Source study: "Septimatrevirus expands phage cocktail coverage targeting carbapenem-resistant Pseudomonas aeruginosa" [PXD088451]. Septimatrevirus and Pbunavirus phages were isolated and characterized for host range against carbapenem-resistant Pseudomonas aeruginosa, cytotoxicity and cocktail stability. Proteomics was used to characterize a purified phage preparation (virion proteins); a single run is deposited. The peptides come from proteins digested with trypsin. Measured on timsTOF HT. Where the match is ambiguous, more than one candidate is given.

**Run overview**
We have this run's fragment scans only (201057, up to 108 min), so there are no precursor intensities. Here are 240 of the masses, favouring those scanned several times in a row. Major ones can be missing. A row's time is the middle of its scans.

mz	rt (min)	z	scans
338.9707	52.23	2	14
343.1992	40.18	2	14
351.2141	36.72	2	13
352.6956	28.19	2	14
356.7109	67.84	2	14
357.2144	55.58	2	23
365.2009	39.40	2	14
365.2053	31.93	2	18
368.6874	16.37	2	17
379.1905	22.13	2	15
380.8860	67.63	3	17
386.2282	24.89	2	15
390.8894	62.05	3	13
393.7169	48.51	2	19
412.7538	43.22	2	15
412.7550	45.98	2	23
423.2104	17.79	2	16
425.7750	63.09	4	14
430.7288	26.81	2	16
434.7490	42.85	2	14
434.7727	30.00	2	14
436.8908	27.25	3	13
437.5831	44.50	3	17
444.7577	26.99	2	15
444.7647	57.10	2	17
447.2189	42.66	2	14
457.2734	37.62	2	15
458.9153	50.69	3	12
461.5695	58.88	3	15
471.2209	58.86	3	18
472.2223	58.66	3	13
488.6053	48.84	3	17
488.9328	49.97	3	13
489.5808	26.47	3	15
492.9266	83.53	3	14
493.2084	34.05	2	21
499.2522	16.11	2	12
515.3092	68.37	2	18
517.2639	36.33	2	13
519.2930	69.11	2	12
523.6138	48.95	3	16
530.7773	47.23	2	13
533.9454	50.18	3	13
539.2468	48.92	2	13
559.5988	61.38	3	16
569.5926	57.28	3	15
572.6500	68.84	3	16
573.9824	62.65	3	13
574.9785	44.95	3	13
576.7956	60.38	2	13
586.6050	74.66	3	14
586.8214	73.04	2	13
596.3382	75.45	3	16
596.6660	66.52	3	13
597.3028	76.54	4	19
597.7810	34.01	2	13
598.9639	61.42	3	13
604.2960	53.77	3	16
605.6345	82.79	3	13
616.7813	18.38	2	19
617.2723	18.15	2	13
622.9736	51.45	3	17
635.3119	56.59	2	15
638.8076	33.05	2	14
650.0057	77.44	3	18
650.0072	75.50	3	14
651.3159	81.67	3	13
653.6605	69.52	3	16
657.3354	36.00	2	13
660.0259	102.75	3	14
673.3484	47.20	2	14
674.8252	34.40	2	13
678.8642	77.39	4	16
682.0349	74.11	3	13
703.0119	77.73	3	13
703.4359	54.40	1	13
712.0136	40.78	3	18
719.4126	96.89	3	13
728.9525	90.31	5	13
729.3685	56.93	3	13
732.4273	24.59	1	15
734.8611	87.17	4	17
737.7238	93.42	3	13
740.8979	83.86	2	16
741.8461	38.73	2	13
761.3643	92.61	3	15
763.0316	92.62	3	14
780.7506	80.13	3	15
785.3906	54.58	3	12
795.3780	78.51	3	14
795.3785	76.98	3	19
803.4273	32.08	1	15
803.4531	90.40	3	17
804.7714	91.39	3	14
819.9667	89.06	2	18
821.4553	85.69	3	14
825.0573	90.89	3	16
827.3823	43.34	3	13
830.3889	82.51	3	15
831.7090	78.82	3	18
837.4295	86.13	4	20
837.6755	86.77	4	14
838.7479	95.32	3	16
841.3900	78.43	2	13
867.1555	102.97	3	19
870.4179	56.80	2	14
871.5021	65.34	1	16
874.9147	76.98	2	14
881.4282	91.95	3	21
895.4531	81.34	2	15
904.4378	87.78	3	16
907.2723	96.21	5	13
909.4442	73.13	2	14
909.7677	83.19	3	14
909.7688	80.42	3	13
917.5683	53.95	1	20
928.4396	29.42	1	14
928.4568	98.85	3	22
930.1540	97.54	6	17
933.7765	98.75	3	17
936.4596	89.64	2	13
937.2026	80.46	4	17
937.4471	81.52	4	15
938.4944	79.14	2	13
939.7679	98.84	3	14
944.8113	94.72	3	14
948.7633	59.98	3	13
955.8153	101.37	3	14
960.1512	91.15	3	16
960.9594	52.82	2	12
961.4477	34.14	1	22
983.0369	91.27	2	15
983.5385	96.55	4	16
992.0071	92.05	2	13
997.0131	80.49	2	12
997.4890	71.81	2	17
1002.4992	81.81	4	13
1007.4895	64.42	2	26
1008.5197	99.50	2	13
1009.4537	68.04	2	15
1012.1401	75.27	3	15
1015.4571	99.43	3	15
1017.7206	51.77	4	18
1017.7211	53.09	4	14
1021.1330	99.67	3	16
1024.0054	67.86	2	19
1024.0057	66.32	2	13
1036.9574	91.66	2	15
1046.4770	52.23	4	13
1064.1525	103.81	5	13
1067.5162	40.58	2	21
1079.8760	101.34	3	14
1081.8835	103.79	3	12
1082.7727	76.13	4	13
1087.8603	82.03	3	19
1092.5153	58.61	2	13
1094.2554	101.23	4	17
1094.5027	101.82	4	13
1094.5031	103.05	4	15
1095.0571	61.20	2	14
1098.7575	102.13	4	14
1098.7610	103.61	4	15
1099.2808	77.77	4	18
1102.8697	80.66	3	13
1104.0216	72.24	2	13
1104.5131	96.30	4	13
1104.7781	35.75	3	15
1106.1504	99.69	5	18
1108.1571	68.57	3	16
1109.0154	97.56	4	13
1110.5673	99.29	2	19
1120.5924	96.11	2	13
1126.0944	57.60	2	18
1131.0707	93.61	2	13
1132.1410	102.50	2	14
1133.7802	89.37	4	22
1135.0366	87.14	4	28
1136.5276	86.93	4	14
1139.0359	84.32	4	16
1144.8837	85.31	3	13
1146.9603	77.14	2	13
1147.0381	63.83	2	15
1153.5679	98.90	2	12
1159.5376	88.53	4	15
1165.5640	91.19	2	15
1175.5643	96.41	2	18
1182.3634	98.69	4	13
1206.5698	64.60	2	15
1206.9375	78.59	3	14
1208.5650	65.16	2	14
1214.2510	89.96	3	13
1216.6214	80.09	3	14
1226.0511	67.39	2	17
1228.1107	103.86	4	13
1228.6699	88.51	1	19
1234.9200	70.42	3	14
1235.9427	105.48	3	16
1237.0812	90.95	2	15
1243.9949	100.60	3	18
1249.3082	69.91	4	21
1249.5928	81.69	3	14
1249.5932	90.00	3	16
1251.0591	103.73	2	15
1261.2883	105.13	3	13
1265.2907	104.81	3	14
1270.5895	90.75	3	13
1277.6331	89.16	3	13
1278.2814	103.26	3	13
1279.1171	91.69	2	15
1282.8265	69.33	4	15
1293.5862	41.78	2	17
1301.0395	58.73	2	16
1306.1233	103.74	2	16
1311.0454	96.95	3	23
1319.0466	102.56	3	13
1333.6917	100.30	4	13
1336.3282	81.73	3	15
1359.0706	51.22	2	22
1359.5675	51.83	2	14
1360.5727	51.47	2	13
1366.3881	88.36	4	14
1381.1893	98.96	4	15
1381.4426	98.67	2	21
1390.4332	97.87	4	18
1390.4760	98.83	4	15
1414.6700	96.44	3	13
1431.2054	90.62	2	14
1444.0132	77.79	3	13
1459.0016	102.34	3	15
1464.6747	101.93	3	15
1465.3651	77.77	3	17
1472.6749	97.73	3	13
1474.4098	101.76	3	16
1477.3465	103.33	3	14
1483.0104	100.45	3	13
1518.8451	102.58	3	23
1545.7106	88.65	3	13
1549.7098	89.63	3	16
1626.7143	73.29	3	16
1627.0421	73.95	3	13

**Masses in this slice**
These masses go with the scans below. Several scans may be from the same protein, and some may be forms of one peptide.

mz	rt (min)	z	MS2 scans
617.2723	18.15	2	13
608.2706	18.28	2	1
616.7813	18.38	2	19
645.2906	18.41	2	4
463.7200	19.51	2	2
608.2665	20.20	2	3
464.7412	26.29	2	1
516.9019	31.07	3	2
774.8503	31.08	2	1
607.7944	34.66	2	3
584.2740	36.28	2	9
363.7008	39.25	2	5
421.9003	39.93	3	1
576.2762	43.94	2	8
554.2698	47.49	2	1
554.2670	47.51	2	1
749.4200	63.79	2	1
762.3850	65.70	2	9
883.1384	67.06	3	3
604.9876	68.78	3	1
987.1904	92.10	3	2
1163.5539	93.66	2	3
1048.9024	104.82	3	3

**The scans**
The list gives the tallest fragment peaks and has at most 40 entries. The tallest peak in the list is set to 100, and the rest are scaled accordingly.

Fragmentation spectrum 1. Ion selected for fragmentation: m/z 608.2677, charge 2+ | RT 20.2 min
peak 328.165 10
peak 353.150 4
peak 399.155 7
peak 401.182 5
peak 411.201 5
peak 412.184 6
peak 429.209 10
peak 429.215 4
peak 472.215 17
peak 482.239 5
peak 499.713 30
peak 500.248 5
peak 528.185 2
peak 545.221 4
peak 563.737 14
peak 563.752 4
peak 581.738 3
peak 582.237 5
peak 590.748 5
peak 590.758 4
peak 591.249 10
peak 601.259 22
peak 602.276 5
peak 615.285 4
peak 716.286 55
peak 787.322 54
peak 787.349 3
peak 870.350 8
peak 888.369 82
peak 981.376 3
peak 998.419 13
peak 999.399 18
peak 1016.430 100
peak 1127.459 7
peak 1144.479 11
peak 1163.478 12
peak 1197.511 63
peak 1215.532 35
Assigned peaks: 328.165 -> b3+, 401.182 -> y3+, 411.201 -> b4-H2O+, 412.184 -> b4-NH3+, 429.209 -> b4+, 472.215 -> y4+, 482.239 -> b5-H2O+, 499.713 -> y9-H2O++, 500.248 -> b5+, 563.737 -> y10-H2O++, 601.259 -> y5+, 716.286 -> y6+, 787.322 -> y7+, 870.350 -> y8-H2O+, 888.369 -> y8+, 998.419 -> y9-H2O+, 999.399 -> y9-NH3+, 1016.430 -> y9+, 1127.459 -> y10-NH3+, 1144.479 -> y10+, 1215.532 -> precursor+
Candidate sequences:
1) AQQTADEAN[Ammonia-loss]ER, probability 70%

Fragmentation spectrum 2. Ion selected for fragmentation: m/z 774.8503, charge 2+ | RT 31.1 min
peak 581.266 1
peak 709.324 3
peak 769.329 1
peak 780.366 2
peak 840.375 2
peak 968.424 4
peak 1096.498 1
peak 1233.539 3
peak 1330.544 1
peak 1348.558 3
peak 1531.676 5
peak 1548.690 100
Assigned peaks: 581.266 -> b5+, 709.324 -> b6+, 769.329 -> y6+, 780.366 -> b7+, 840.375 -> y7+, 968.424 -> b9+, 1096.498 -> y9+, 1233.539 -> y10+, 1330.544 -> y11-H2O+, 1348.558 -> y11+, 1548.690 -> precursor+
Candidate sequences:
1) SIDHQQAGMNYER, probability 99%

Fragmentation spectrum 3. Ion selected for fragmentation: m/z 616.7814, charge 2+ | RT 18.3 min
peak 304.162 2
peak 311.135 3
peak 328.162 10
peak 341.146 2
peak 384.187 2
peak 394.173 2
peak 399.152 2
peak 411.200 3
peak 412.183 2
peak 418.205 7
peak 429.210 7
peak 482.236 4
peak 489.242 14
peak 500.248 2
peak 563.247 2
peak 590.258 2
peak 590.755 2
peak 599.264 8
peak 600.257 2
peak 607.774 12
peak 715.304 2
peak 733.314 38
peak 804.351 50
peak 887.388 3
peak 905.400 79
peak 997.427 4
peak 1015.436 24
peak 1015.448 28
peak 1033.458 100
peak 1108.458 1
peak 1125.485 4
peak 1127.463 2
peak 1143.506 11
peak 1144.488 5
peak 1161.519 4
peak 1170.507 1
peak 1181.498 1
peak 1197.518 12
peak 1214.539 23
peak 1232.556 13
Assigned peaks: 304.162 -> y2+, 311.135 -> b3-NH3+, 328.162 -> b3+, 411.200 -> b4-H2O+, 412.183 -> b4-NH3+, 418.205 -> y3+, 429.210 -> b4+, 482.236 -> b5-H2O+, 489.242 -> y4+, 500.248 -> b5+, 607.774 -> precursor-H2O++, 715.304 -> y6-H2O+, 733.314 -> y6+, 804.351 -> y7+, 887.388 -> y8-H2O+, 905.400 -> y8+, 1015.448 -> y9-H2O+, 1033.458 -> y9+, 1143.506 -> y10-H2O+, 1144.488 -> y10-NH3+, 1161.519 -> y10+, 1232.556 -> precursor+
Candidate sequences:
1) AQQTADEANER, probability 99%

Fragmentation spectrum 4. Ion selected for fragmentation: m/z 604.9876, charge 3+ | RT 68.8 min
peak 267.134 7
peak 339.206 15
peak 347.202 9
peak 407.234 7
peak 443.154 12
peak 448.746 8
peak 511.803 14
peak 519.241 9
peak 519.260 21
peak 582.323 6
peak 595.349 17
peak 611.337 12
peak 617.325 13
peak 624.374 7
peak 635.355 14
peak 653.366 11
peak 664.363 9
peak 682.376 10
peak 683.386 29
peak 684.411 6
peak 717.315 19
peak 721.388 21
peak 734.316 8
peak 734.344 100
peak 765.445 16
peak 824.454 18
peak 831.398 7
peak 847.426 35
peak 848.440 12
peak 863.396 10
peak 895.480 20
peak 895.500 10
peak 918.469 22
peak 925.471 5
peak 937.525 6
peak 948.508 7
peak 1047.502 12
Assigned peaks: 347.202 -> y3+, 519.260 -> y5+, 582.323 -> b7+, 595.349 -> internal PLALEA, 635.355 -> b8-H2O+, 653.366 -> b8+, 717.315 -> y7-NH3+, 721.388 -> y14++, 734.344 -> y7+, 847.426 -> y8+, 895.480 -> b10+, 918.469 -> y9+, 948.508 -> b11-H2O+, 1047.502 -> y10+
Candidate sequences:
1) AAAASPLALEALQSGDATR, probability 99%

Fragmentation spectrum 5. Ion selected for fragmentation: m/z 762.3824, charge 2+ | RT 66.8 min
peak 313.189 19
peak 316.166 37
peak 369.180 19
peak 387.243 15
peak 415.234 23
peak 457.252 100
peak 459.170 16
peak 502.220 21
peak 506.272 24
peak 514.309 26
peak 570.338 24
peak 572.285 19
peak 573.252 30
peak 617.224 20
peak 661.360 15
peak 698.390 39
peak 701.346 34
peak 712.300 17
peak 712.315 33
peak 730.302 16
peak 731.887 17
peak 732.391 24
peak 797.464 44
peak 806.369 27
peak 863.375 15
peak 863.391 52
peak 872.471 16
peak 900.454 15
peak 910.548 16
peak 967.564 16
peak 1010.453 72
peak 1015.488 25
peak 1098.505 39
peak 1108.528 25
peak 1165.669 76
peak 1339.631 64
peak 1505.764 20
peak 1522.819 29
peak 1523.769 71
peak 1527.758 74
Assigned peaks: 316.166 -> b3+, 387.243 -> a4+, 415.234 -> b4+, 514.309 -> b5+, 572.285 -> y5-H2O+, 573.252 -> y5-NH3+, 806.369 -> y7+, 863.391 -> y8+, 1010.453 -> y9+
Candidate sequences:
1) MIAVVFGTN[Deamidated]SEQAR, probability 60%
2) MIAVVFGTNSEQ[Deamidated]AR, probability 20%

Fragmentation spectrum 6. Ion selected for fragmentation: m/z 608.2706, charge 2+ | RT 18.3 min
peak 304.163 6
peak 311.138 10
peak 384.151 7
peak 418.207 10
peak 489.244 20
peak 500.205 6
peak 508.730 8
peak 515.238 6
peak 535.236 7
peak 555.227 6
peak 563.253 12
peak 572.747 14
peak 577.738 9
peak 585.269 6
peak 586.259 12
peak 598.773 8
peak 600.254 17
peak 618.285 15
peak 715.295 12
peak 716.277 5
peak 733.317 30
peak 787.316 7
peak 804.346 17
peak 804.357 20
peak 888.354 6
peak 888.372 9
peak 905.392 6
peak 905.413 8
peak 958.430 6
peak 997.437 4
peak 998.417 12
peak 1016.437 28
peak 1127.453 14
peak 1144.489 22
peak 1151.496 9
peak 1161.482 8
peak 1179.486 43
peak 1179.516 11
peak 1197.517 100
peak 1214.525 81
Against scan 3, this peptide measures about 17.02 Da lighter. The peaks in common include scan 3's y2+, y3+, y4+, y6+, y7+ and y8+. Shifted by that mass: that scan's b3+ to 311.138, y9+ to 1016.437, y10+ to 1144.489.
Assigned peaks: 304.163 -> y2+, 311.138 -> b3+, 418.207 -> y3+, 489.244 -> y4+, 500.205 -> y9-NH3++, 572.747 -> y10++, 618.285 -> y5+, 715.295 -> y6-H2O+, 716.277 -> y6-NH3+, 733.317 -> y6+, 787.316 -> y7-NH3+, 804.346 -> y7+, 888.372 -> y8-NH3+, 905.392 -> y8+, 998.417 -> y9-H2O+, 1016.437 -> y9+, 1127.453 -> y10-NH3+, 1144.489 -> y10+
Candidate sequences:
1) AQQ[Ammonia-loss]TADEANER, probability 70%

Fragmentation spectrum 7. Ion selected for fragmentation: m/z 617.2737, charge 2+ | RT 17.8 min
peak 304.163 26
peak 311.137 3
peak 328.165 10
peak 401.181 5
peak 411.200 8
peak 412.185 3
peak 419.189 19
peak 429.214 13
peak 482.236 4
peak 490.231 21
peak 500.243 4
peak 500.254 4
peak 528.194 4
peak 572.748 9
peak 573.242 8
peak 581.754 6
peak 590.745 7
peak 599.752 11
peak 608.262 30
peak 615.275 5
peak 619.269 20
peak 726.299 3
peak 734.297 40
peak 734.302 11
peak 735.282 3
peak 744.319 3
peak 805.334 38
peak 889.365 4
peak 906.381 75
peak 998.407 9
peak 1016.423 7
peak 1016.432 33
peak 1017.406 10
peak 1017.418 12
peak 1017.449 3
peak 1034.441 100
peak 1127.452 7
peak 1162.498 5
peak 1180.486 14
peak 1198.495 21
Compared with scan 3, the neutral mass is about 0.98 Da heavier. Recurring here: that scan's b3+, b4+, b5+ and y2+. Shifted by that mass: that scan's y3+ to 419.189, y4+ to 490.231, y6+ to 734.297, y7+ to 805.334, y8+ to 906.381.
Assigned peaks: 304.163 -> y2+, 311.137 -> b3-NH3+, 328.165 -> b3+, 401.181 -> y3-H2O+, 411.200 -> b4-H2O+, 412.185 -> b4-NH3+, 419.189 -> y3+, 429.214 -> b4+, 482.236 -> b5-H2O+, 490.231 -> y4+, 500.243 -> b5+, 572.748 -> y10-H2O++, 573.242 -> y10-NH3++, 581.754 -> y10++, 608.262 -> precursor-H2O++, 615.275 -> b6+, 619.269 -> y5+, 726.299 -> b7-H2O+, 734.297 -> y6+, 744.319 -> b7+, 805.334 -> y7+, 889.365 -> y8-NH3+, 906.381 -> y8+, 1016.432 -> y9-H2O+, 1017.406 -> y9-NH3+, 1034.441 -> y9+, 1162.498 -> y10+
Candidate sequences:
1) AQQTADEAN[Deamidated]ER, probability 99%

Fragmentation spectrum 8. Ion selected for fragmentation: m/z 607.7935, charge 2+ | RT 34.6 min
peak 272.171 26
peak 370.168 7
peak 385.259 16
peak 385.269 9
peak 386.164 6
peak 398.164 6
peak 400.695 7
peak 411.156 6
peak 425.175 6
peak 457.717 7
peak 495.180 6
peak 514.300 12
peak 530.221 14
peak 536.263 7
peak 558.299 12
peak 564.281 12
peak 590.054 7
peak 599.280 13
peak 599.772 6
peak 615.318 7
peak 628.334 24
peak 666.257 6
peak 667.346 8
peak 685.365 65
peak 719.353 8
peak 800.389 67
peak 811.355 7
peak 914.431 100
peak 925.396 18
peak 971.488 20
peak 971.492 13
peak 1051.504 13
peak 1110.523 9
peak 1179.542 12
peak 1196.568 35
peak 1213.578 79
Assigned peaks: 272.171 -> y2+, 385.259 -> y3+, 386.164 -> internal GVND, 398.164 -> b5-NH3+, 400.695 -> y7++, 457.717 -> y8++, 514.300 -> y4+, 530.221 -> b6+, 564.281 -> y11++, 599.280 -> precursor-NH3++, 628.334 -> y5+, 667.346 -> y6-H2O+, 685.365 -> y6+, 800.389 -> y7+, 914.431 -> y8+, 925.396 -> b10-H2O+, 1110.523 -> y11-NH3+
Candidate sequences:
1) SGGVNDGNELPR, probability 99%

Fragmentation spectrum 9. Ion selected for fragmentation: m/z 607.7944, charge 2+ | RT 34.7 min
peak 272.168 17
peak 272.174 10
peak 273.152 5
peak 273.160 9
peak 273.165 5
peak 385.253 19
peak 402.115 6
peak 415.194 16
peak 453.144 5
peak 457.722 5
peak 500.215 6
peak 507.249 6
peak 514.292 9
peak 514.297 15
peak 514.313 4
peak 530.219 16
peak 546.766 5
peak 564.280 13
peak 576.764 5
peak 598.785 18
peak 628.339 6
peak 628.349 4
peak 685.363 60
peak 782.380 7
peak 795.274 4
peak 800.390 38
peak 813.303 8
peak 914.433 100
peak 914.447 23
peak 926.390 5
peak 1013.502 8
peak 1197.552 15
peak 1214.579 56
The same precursor as scan 8 and at about the same time. Shared peaks include that scan's y3+, y4+, y5+, y6+, y7+, y8+, y8++ and y11++.
Assigned peaks: 272.174 -> y2+, 385.253 -> y3+, 415.194 -> b5+, 457.722 -> y8++, 507.249 -> y9++, 514.297 -> y4+, 530.219 -> b6+, 564.280 -> y11++, 598.785 -> precursor-H2O++, 628.339 -> y5+, 685.363 -> y6+, 782.380 -> y7-H2O+, 800.390 -> y7+, 813.303 -> b9-NH3+, 914.433 -> y8+, 926.390 -> b10-NH3+, 1013.502 -> y9+, 1214.579 -> precursor+
Candidate sequences:
1) SGGVNDGNELPR, probability 99%

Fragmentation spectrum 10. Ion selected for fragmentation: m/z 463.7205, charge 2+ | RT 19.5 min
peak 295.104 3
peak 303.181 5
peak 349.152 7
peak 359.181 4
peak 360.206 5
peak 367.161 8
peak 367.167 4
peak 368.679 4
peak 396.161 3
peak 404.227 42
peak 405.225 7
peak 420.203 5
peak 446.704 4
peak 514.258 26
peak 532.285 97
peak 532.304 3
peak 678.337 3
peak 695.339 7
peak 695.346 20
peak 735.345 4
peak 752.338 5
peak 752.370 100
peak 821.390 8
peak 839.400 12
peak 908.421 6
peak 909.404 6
Assigned peaks: 303.181 -> y3+, 349.152 -> internal GYQ, 404.227 -> y4+, 420.203 -> y8++, 532.285 -> y5+, 695.346 -> y6+, 735.345 -> y7-NH3+, 752.370 -> y7+, 821.390 -> y8-H2O+, 839.400 -> y8+
Candidate sequences:
1) SSGYQTAGR, probability 99%

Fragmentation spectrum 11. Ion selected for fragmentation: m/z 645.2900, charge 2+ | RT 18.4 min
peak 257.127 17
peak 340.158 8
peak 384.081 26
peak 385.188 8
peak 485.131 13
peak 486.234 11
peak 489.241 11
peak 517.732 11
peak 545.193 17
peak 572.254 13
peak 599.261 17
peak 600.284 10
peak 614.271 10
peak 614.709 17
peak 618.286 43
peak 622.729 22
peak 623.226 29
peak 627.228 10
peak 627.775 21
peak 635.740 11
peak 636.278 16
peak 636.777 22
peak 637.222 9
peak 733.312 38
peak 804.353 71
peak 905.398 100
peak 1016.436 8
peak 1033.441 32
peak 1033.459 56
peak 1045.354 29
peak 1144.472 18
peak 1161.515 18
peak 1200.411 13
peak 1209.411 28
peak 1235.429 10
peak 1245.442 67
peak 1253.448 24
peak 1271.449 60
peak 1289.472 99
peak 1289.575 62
Against scan 3, the neutral mass is about 57.02 Da heavier. Recurring here: that scan's y4+, y6+, y7+, y8+, y9+ and y10+. Shifted by that mass: that scan's b3+ to 385.188, b4+ to 486.234.
Assigned peaks: 257.127 -> b2+, 385.188 -> b3+, 486.234 -> b4+, 489.241 -> y4+, 572.254 -> y10-H2O++, 600.284 -> y5-H2O+, 618.286 -> y5+, 636.278 -> precursor-H2O++, 636.777 -> precursor-NH3++, 733.312 -> y6+, 804.353 -> y7+, 905.398 -> y8+, 1016.436 -> y9-NH3+, 1033.459 -> y9+, 1161.515 -> y10+, 1289.575 -> precursor+
Candidate sequences:
1) [Carbamidomethyl]-AQQTADEANER, probability 85%

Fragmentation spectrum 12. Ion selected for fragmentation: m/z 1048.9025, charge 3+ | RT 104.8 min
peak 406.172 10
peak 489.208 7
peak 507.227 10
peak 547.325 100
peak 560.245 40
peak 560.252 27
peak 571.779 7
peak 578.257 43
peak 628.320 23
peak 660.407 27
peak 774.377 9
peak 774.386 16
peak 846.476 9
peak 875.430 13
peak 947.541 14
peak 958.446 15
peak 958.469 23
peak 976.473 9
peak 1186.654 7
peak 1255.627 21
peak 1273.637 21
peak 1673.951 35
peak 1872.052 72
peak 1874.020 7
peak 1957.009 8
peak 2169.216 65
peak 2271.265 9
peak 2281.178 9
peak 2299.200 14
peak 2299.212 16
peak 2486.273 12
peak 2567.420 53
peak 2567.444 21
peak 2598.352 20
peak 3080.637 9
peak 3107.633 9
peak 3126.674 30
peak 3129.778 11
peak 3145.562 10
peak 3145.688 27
Assigned peaks: none
Candidate sequences: no confident match

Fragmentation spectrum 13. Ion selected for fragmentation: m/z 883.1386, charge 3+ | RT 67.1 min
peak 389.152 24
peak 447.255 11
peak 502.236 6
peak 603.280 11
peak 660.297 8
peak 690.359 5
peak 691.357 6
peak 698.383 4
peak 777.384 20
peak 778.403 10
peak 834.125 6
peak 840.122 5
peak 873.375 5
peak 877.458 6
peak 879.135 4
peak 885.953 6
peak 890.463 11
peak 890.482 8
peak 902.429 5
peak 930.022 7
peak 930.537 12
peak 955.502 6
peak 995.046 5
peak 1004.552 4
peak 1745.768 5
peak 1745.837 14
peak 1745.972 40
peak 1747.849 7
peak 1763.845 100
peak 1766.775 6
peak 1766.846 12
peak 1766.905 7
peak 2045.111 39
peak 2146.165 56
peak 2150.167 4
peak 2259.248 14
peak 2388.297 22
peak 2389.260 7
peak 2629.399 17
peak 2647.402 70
Assigned peaks: 389.152 -> b3+, 502.236 -> b4+, 603.280 -> b5+, 660.297 -> b6+, 877.458 -> precursor-NH3+++, 902.429 -> b8+, 930.022 -> y18++, 1745.972 -> y17+, 2045.111 -> y20+, 2146.165 -> y21+, 2259.248 -> y22+, 2388.297 -> y23+, 2647.402 -> precursor+
Candidate sequences:
1) MQEITGELPVGVGVHQVSNQAQVVK, probability 90%

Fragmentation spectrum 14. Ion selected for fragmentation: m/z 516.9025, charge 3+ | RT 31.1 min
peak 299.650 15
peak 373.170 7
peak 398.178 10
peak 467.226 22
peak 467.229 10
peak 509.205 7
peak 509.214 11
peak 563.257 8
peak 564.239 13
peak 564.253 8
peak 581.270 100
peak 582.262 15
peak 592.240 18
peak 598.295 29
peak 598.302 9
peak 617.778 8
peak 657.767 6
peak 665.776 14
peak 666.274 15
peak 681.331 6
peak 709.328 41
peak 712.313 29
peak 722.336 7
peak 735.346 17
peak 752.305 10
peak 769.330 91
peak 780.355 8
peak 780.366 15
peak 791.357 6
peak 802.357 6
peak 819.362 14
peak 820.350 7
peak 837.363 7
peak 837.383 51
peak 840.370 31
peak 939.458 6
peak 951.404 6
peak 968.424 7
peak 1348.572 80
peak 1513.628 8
Same neutral mass as scan 2, at another charge and at about the same time. Recurring here: scan 2's b5+, b6+, b7+, b9+, y6+, y7+ and y11+.
Assigned peaks: 467.226 -> y3+, 509.214 -> internal DHQQ, 563.257 -> b5-H2O+, 564.239 -> b5-NH3+, 581.270 -> b5+, 666.274 -> y11-NH3++, 681.331 -> a6+, 709.328 -> b6+, 712.313 -> y5+, 752.305 -> y6-NH3+, 769.330 -> y6+, 780.366 -> b7+, 837.383 -> b8+, 840.370 -> y7+, 951.404 -> b9-NH3+, 968.424 -> b9+, 1348.572 -> y11+
Candidate sequences:
1) SIDHQQAGMNYER, probability 99%

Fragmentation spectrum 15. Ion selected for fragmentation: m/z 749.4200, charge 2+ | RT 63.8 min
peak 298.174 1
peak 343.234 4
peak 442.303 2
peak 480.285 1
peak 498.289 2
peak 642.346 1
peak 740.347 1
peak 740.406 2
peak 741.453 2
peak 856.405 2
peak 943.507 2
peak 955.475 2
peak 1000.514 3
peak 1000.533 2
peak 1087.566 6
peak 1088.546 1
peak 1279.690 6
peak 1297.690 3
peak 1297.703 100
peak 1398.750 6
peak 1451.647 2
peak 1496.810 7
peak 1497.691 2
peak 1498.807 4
Assigned peaks: 298.174 -> b3+, 343.234 -> y3+, 442.303 -> y4+, 480.285 -> b5-H2O+, 498.289 -> b5+, 642.346 -> b7+, 740.406 -> precursor-H2O++, 741.453 -> y7+, 943.507 -> y9+, 1000.533 -> y10+, 1087.566 -> y11+, 1279.690 -> y13-H2O+, 1297.703 -> y13+, 1398.750 -> y14+
Candidate sequences:
1) VTPLSGSDGLEVPVK, probability 90%

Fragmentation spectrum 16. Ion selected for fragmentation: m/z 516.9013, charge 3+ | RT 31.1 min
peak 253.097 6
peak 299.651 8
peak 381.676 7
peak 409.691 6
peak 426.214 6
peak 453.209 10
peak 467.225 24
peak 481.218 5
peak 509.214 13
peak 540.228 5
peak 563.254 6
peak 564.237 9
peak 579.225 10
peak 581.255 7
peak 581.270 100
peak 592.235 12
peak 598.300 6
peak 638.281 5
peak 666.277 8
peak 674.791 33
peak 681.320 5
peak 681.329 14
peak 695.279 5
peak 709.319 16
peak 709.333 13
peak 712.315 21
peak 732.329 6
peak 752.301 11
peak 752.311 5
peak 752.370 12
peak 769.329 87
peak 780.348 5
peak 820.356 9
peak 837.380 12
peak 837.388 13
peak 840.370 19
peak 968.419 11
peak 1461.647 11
Same precursor as scan 14 and at about the same time. The peaks in common include that scan's b5+, b6+, b8+, b9+, y3+, y5+, y6+ and y7+.
Assigned peaks: 381.676 -> b7-H2O++, 453.209 -> b4+, 467.225 -> y3+, 509.214 -> internal DHQQ, 540.228 -> y9-NH3++, 563.254 -> b5-H2O+, 564.237 -> b5-NH3+, 581.270 -> b5+, 666.277 -> y11-NH3++, 674.791 -> y11++, 681.329 -> a6+, 695.279 -> y5-NH3+, 709.333 -> b6+, 712.315 -> y5+, 752.301 -> y6-NH3+, 769.329 -> y6+, 820.356 -> b8-NH3+, 837.388 -> b8+, 840.370 -> y7+, 968.419 -> b9+, 1461.647 -> y12+
Candidate sequences:
1) SIDHQQAGMNYER, probability 99%

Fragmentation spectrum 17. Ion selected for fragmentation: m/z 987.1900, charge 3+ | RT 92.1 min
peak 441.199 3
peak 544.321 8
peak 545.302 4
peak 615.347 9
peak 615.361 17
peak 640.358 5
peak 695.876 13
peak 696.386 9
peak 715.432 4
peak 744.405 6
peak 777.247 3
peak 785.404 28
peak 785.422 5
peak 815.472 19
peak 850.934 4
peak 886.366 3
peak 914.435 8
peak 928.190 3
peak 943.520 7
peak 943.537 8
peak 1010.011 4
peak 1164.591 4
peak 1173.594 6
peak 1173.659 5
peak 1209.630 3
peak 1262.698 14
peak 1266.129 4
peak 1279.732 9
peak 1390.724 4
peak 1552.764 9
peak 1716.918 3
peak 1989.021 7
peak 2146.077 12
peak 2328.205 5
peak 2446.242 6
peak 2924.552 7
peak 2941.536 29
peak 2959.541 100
Assigned peaks: 441.199 -> internal PLDD, 544.321 -> y5+, 615.361 -> y6+, 695.876 -> b14++, 744.405 -> b15++, 785.404 -> y14++, 815.472 -> y8+, 943.537 -> y9+, 1164.591 -> b22-NH3++, 1173.659 -> b12-H2O+, 1262.698 -> b13+, 1390.724 -> b14+, 1552.764 -> y14-NH3+, 2328.205 -> b22-NH3+, 2446.242 -> y23+, 2959.541 -> precursor+
Candidate sequences:
1) ILGMVPHATISAAQPLDDWQTVANAALR, probability 90%

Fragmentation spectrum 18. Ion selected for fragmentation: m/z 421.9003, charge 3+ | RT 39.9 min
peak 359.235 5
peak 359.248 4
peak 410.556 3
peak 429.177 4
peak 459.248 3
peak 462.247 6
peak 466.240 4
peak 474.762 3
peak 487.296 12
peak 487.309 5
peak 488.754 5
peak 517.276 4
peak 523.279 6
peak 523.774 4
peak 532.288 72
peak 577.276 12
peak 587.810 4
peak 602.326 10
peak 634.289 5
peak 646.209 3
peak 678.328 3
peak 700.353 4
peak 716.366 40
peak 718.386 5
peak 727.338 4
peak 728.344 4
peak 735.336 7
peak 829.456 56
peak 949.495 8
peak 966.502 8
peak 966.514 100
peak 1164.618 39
Assigned peaks: 462.247 -> internal PHIN, 474.762 -> y9-H2O++, 487.296 -> y5+, 488.754 -> b10++, 523.279 -> y10-H2O++, 523.774 -> y10-NH3++, 532.288 -> y10++, 577.276 -> internal PHIND, 602.326 -> y6+, 716.366 -> y7+, 829.456 -> y8+, 949.495 -> y9-NH3+, 966.514 -> y9+, 1164.618 -> y11+
Candidate sequences:
1) VTPHINDGAALR, probability 99%

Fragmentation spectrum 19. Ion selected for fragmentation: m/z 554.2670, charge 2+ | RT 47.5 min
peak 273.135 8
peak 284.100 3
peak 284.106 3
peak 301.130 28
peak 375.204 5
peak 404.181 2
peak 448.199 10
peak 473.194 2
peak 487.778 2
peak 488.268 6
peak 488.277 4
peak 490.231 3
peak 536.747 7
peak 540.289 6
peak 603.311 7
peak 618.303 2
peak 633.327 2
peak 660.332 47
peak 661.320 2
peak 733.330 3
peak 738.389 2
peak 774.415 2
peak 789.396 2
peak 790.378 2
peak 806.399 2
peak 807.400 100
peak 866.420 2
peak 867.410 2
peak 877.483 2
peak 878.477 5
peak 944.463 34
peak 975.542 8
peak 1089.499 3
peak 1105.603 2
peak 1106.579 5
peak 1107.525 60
Assigned peaks: 273.135 -> a2+, 301.130 -> b2+, 375.204 -> y3+, 448.199 -> b3+, 473.194 -> y4-NH3+, 490.231 -> y4+, 603.311 -> y5+, 618.303 -> b5+, 660.332 -> y6+, 733.330 -> b6+, 789.396 -> y7-H2O+, 790.378 -> y7-NH3+, 807.400 -> y7+, 944.463 -> y8+, 1107.525 -> precursor+
Candidate sequences:
1) YHFGLDAER, probability 99%

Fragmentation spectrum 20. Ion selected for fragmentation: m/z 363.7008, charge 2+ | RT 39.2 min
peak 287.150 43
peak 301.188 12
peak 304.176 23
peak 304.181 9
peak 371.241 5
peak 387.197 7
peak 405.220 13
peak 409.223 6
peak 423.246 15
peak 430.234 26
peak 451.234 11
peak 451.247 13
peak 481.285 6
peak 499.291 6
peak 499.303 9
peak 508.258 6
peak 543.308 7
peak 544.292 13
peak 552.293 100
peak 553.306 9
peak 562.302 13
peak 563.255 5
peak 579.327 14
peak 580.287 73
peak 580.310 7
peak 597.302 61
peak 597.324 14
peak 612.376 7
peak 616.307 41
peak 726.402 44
Assigned peaks: none
Candidate sequences: none found

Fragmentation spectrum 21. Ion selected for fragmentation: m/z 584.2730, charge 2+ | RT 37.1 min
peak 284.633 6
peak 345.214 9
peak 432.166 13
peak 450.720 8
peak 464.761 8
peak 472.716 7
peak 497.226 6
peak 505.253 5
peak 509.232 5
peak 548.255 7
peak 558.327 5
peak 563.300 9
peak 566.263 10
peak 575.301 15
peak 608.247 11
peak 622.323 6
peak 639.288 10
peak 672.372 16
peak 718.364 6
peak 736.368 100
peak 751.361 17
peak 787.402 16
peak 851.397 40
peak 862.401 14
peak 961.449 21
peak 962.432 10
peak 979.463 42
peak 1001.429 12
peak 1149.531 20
Assigned peaks: 345.214 -> y3+, 432.166 -> b4+, 672.372 -> y6-CH4SO+, 718.364 -> y6-H2O+, 736.368 -> y6+, 787.402 -> y7-CH4SO+, 851.397 -> y7+, 961.449 -> y8-H2O+, 962.432 -> y8-NH3+, 979.463 -> y8+
Candidate sequences:
1) STQDPM[Oxidation]FTPK, probability 90%

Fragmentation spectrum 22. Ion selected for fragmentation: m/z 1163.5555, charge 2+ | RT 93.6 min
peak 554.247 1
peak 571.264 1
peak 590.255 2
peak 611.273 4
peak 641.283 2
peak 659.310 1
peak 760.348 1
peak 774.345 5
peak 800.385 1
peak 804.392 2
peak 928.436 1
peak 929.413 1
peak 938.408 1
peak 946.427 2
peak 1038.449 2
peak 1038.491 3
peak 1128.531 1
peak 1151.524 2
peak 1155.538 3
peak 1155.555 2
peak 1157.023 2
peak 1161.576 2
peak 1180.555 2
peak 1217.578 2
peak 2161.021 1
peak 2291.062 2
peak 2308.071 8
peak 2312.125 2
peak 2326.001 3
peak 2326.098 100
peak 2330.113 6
Assigned peaks: 554.247 -> b5-NH3+, 571.264 -> b5+, 611.273 -> y5+, 774.345 -> y6+, 800.385 -> b7+, 929.413 -> b8-H2O+, 1038.449 -> y8+, 1151.524 -> y9+
Candidate sequences:
1) QVDDLTQFEVLTYYSDSFR, probability 90%

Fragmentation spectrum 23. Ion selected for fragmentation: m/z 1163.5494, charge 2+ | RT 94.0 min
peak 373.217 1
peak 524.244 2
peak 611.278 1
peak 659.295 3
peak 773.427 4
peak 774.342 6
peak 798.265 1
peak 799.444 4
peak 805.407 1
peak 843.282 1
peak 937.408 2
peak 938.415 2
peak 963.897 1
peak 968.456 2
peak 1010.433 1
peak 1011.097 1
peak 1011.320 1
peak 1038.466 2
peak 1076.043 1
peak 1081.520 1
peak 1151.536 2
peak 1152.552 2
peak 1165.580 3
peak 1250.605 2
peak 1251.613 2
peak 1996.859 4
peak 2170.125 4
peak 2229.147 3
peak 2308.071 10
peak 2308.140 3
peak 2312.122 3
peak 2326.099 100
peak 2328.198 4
Same precursor as scan 22 and at about the same time. Shared peaks include that scan's y5+, y6+ and y9+.
Assigned peaks: 524.244 -> y4+, 611.278 -> y5+, 774.342 -> y6+, 937.408 -> y7+, 1151.536 -> y9+, 1250.605 -> y10+, 1251.613 -> y10+ isotope, 2326.099 -> precursor+
Candidate sequences:
1) QVDDLTQFEVLTYYSDSFR, probability 90%

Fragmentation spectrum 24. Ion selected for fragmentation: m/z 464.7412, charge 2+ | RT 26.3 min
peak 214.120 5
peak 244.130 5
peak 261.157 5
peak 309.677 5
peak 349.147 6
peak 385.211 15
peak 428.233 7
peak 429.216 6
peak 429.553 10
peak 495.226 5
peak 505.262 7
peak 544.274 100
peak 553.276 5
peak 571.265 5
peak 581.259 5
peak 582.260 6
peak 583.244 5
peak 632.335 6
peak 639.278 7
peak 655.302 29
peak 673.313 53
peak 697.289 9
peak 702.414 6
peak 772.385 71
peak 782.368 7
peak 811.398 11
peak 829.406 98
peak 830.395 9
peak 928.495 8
Assigned peaks: 244.130 -> y2-NH3+, 261.157 -> y2+, 385.211 -> b4+, 429.216 -> y4-H2O+, 544.274 -> y5+, 655.302 -> y6-H2O+, 673.313 -> y6+, 772.385 -> y7+, 782.368 -> b8+, 811.398 -> y8-H2O+, 829.406 -> y8+
Candidate sequences:
1) VGVEPDANK, probability 99%

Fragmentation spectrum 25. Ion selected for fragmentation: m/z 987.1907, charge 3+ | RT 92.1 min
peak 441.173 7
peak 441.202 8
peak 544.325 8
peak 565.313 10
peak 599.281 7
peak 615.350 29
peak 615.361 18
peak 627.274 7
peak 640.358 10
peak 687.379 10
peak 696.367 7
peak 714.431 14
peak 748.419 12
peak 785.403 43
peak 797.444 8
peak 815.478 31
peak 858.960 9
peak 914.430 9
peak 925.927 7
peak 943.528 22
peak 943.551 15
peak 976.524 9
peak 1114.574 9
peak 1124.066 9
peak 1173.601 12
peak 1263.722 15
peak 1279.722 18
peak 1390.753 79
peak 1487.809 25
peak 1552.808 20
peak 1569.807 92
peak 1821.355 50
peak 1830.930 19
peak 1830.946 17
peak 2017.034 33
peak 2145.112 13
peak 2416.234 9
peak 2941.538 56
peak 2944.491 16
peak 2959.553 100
The same precursor as scan 17 and at about the same time. Shared peaks include scan 17's b14+, y5+, y6+, y8+, y9+ and y14++.
Assigned peaks: 441.202 -> internal PLDD, 544.325 -> y5+, 565.313 -> y10++, 615.361 -> y6+, 687.379 -> b14-NH3++, 714.431 -> y7+, 748.419 -> b7+, 785.403 -> y14++, 815.478 -> y8+, 943.528 -> y9+, 1114.574 -> b21-H2O++, 1390.753 -> b14+, 1487.809 -> b15+, 1569.807 -> y14+, 1830.946 -> b18+, 2017.034 -> b19+, 2145.112 -> b20+, 2416.234 -> b23+, 2959.553 -> precursor+
Candidate sequences:
1) ILGMVPHATISAAQPLDDWQTVANAALR, probability 90%

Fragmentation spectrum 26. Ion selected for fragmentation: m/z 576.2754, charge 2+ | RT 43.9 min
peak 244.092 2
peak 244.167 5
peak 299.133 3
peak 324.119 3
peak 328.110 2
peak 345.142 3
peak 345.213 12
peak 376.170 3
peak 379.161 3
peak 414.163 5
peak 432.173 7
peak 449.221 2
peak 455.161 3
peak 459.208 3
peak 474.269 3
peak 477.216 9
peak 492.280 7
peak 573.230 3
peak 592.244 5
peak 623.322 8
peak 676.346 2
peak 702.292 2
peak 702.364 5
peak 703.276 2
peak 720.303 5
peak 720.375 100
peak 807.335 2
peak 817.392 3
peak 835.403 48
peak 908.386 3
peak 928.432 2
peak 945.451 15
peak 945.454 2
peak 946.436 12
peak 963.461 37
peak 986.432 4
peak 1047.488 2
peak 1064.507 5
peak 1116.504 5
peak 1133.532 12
Against scan 21, this peptide measures about 16.00 Da lighter. Shared peaks include scan 21's b4+ and y3+. Shifted by that mass: scan 21's y6+ to 720.375, y7+ to 835.403, y8+ to 963.461.
Assigned peaks: 244.092 -> internal QD, 244.167 -> y2+, 299.133 -> b3-H2O+, 345.142 -> internal TQD, 345.213 -> y3+, 376.170 -> internal PMF, 414.163 -> b4-H2O+, 432.173 -> b4+, 474.269 -> y4-H2O+, 477.216 -> internal PMFT, 492.280 -> y4+, 623.322 -> y5+, 702.364 -> y6-H2O+, 720.375 -> y6+, 807.335 -> b7+, 817.392 -> y7-H2O+, 835.403 -> y7+, 908.386 -> b8+, 945.451 -> y8-H2O+, 946.436 -> y8-NH3+, 963.461 -> y8+, 1047.488 -> y9-NH3+, 1064.507 -> y9+
Candidate sequences:
1) STQDPMFTPK, probability 99%

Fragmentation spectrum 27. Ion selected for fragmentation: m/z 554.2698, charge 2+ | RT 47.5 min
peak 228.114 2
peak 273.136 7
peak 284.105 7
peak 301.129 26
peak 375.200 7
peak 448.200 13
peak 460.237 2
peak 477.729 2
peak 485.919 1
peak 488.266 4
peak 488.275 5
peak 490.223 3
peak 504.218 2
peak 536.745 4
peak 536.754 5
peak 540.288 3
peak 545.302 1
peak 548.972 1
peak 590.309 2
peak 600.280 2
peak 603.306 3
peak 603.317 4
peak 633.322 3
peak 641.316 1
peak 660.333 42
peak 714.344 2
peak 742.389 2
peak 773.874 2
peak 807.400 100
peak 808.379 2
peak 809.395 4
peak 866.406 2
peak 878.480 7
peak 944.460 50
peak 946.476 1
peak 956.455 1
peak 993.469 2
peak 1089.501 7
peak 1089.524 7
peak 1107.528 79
Same precursor as scan 19 and at about the same time. Shared peaks include that scan's b2+, b3+, y3+, y4+, y5+, y6+, y7+ and y8+.
Assigned peaks: 273.136 -> a2+, 301.129 -> b2+, 375.200 -> y3+, 448.200 -> b3+, 490.223 -> y4+, 603.306 -> y5+, 660.333 -> y6+, 807.400 -> y7+, 944.460 -> y8+, 1107.528 -> precursor+
Candidate sequences:
1) YHFGLDAER, probability 99%

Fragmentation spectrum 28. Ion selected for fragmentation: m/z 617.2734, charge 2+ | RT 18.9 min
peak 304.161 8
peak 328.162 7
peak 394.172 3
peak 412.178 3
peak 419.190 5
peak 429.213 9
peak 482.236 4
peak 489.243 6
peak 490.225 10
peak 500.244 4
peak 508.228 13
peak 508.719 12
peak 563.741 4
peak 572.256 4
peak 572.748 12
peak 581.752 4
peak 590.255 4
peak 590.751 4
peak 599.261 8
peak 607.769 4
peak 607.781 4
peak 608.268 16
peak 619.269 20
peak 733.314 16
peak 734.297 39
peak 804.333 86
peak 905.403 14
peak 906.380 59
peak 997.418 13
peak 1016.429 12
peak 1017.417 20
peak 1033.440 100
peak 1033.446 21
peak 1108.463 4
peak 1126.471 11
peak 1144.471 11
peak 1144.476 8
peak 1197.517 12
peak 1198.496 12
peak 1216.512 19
The same precursor as scan 7. The peaks in common include that scan's b5+, y2+, y3+, y4+, y5+, y6+, y8+ and y10++.
Assigned peaks: 304.161 -> y2+, 328.162 -> b3+, 412.178 -> b4-NH3+, 419.190 -> y3+, 429.213 -> b4+, 482.236 -> b5-H2O+, 490.225 -> y4+, 500.244 -> b5+, 508.719 -> y9-H2O++, 572.748 -> y10-H2O++, 581.752 -> y10++, 608.268 -> precursor-H2O++, 619.269 -> y5+, 734.297 -> y6+, 906.380 -> y8+, 1016.429 -> y9-H2O+, 1017.417 -> y9-NH3+
Candidate sequences:
1) AQQTADEAN[Deamidated]ER, probability 90%

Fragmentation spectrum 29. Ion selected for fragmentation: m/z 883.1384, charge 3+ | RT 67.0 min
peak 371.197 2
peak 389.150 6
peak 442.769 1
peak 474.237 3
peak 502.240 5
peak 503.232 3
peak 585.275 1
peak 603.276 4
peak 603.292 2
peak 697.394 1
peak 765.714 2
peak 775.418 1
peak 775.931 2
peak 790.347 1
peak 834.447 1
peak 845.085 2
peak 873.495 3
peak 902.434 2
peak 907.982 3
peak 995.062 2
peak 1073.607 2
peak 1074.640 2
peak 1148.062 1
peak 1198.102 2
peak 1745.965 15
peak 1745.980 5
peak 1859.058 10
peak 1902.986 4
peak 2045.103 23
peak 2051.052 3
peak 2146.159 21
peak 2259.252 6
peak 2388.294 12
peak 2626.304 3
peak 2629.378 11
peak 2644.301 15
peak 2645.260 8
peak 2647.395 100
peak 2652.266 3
Same precursor as scan 13 and at about the same time. Recurring here: scan 13's b4+, b5+, b8+, y17+, y20+, y21+, y22+ and y23+.
Assigned peaks: 389.150 -> b3+, 474.237 -> a4+, 502.240 -> b4+, 585.275 -> b5-H2O+, 603.276 -> b5+, 697.394 -> y13++, 775.418 -> y15++, 873.495 -> y8+, 902.434 -> b8+, 1745.965 -> y17+, 1859.058 -> y18+, 2045.103 -> y20+, 2146.159 -> y21+, 2259.252 -> y22+, 2388.294 -> y23+, 2647.395 -> precursor+
Candidate sequences:
1) MQEITGELPVGVGVHQVSNQAQVVK, probability 90%

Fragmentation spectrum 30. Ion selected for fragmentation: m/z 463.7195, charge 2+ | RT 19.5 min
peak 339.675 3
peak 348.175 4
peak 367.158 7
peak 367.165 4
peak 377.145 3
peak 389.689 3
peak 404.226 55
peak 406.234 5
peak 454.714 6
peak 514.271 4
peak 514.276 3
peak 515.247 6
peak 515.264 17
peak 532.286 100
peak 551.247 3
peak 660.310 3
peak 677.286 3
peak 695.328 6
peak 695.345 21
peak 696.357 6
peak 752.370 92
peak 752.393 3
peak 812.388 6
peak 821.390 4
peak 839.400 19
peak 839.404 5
The same precursor as scan 10 and at about the same time. Shared peaks include that scan's y4+, y5+, y6+, y7+ and y8+.
Assigned peaks: 348.175 -> y6++, 377.145 -> b4-H2O+, 404.226 -> y4+, 454.714 -> precursor-H2O++, 514.271 -> y5-H2O+, 515.264 -> y5-NH3+, 532.286 -> y5+, 677.286 -> b7-H2O+, 695.345 -> y6+, 752.370 -> y7+, 821.390 -> y8-H2O+, 839.400 -> y8+
Candidate sequences:
1) SSGYQTAGR, probability 99%

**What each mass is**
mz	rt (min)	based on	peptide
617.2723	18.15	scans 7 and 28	AQQTADEAN[Deamidated]ER
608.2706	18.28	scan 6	AQQ[Ammonia-loss]TADEANER (uncertain)
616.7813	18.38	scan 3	AQQTADEANER
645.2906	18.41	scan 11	[Carbamidomethyl]-AQQTADEANER
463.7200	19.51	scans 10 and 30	SSGYQTAGR
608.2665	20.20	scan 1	AQQTADEAN[Ammonia-loss]ER (uncertain)
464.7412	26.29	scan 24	VGVEPDANK
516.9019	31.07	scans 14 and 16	SIDHQQAGMNYER
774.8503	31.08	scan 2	SIDHQQAGMNYER
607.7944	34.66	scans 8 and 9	SGGVNDGNELPR
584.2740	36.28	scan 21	STQDPM[Oxidation]FTPK
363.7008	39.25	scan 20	unknown
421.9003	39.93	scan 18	VTPHINDGAALR
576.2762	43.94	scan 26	STQDPMFTPK
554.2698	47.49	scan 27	YHFGLDAER
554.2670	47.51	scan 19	YHFGLDAER
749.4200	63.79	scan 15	VTPLSGSDGLEVPVK
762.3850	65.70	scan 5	MIAVVFGTN[Deamidated]SEQAR (uncertain)
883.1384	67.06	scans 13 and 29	MQEITGELPVGVGVHQVSNQAQVVK
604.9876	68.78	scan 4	AAAASPLALEALQSGDATR
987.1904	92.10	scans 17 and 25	ILGMVPHATISAAQPLDDWQTVANAALR
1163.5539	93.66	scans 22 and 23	QVDDLTQFEVLTYYSDSFR
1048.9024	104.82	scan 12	unknown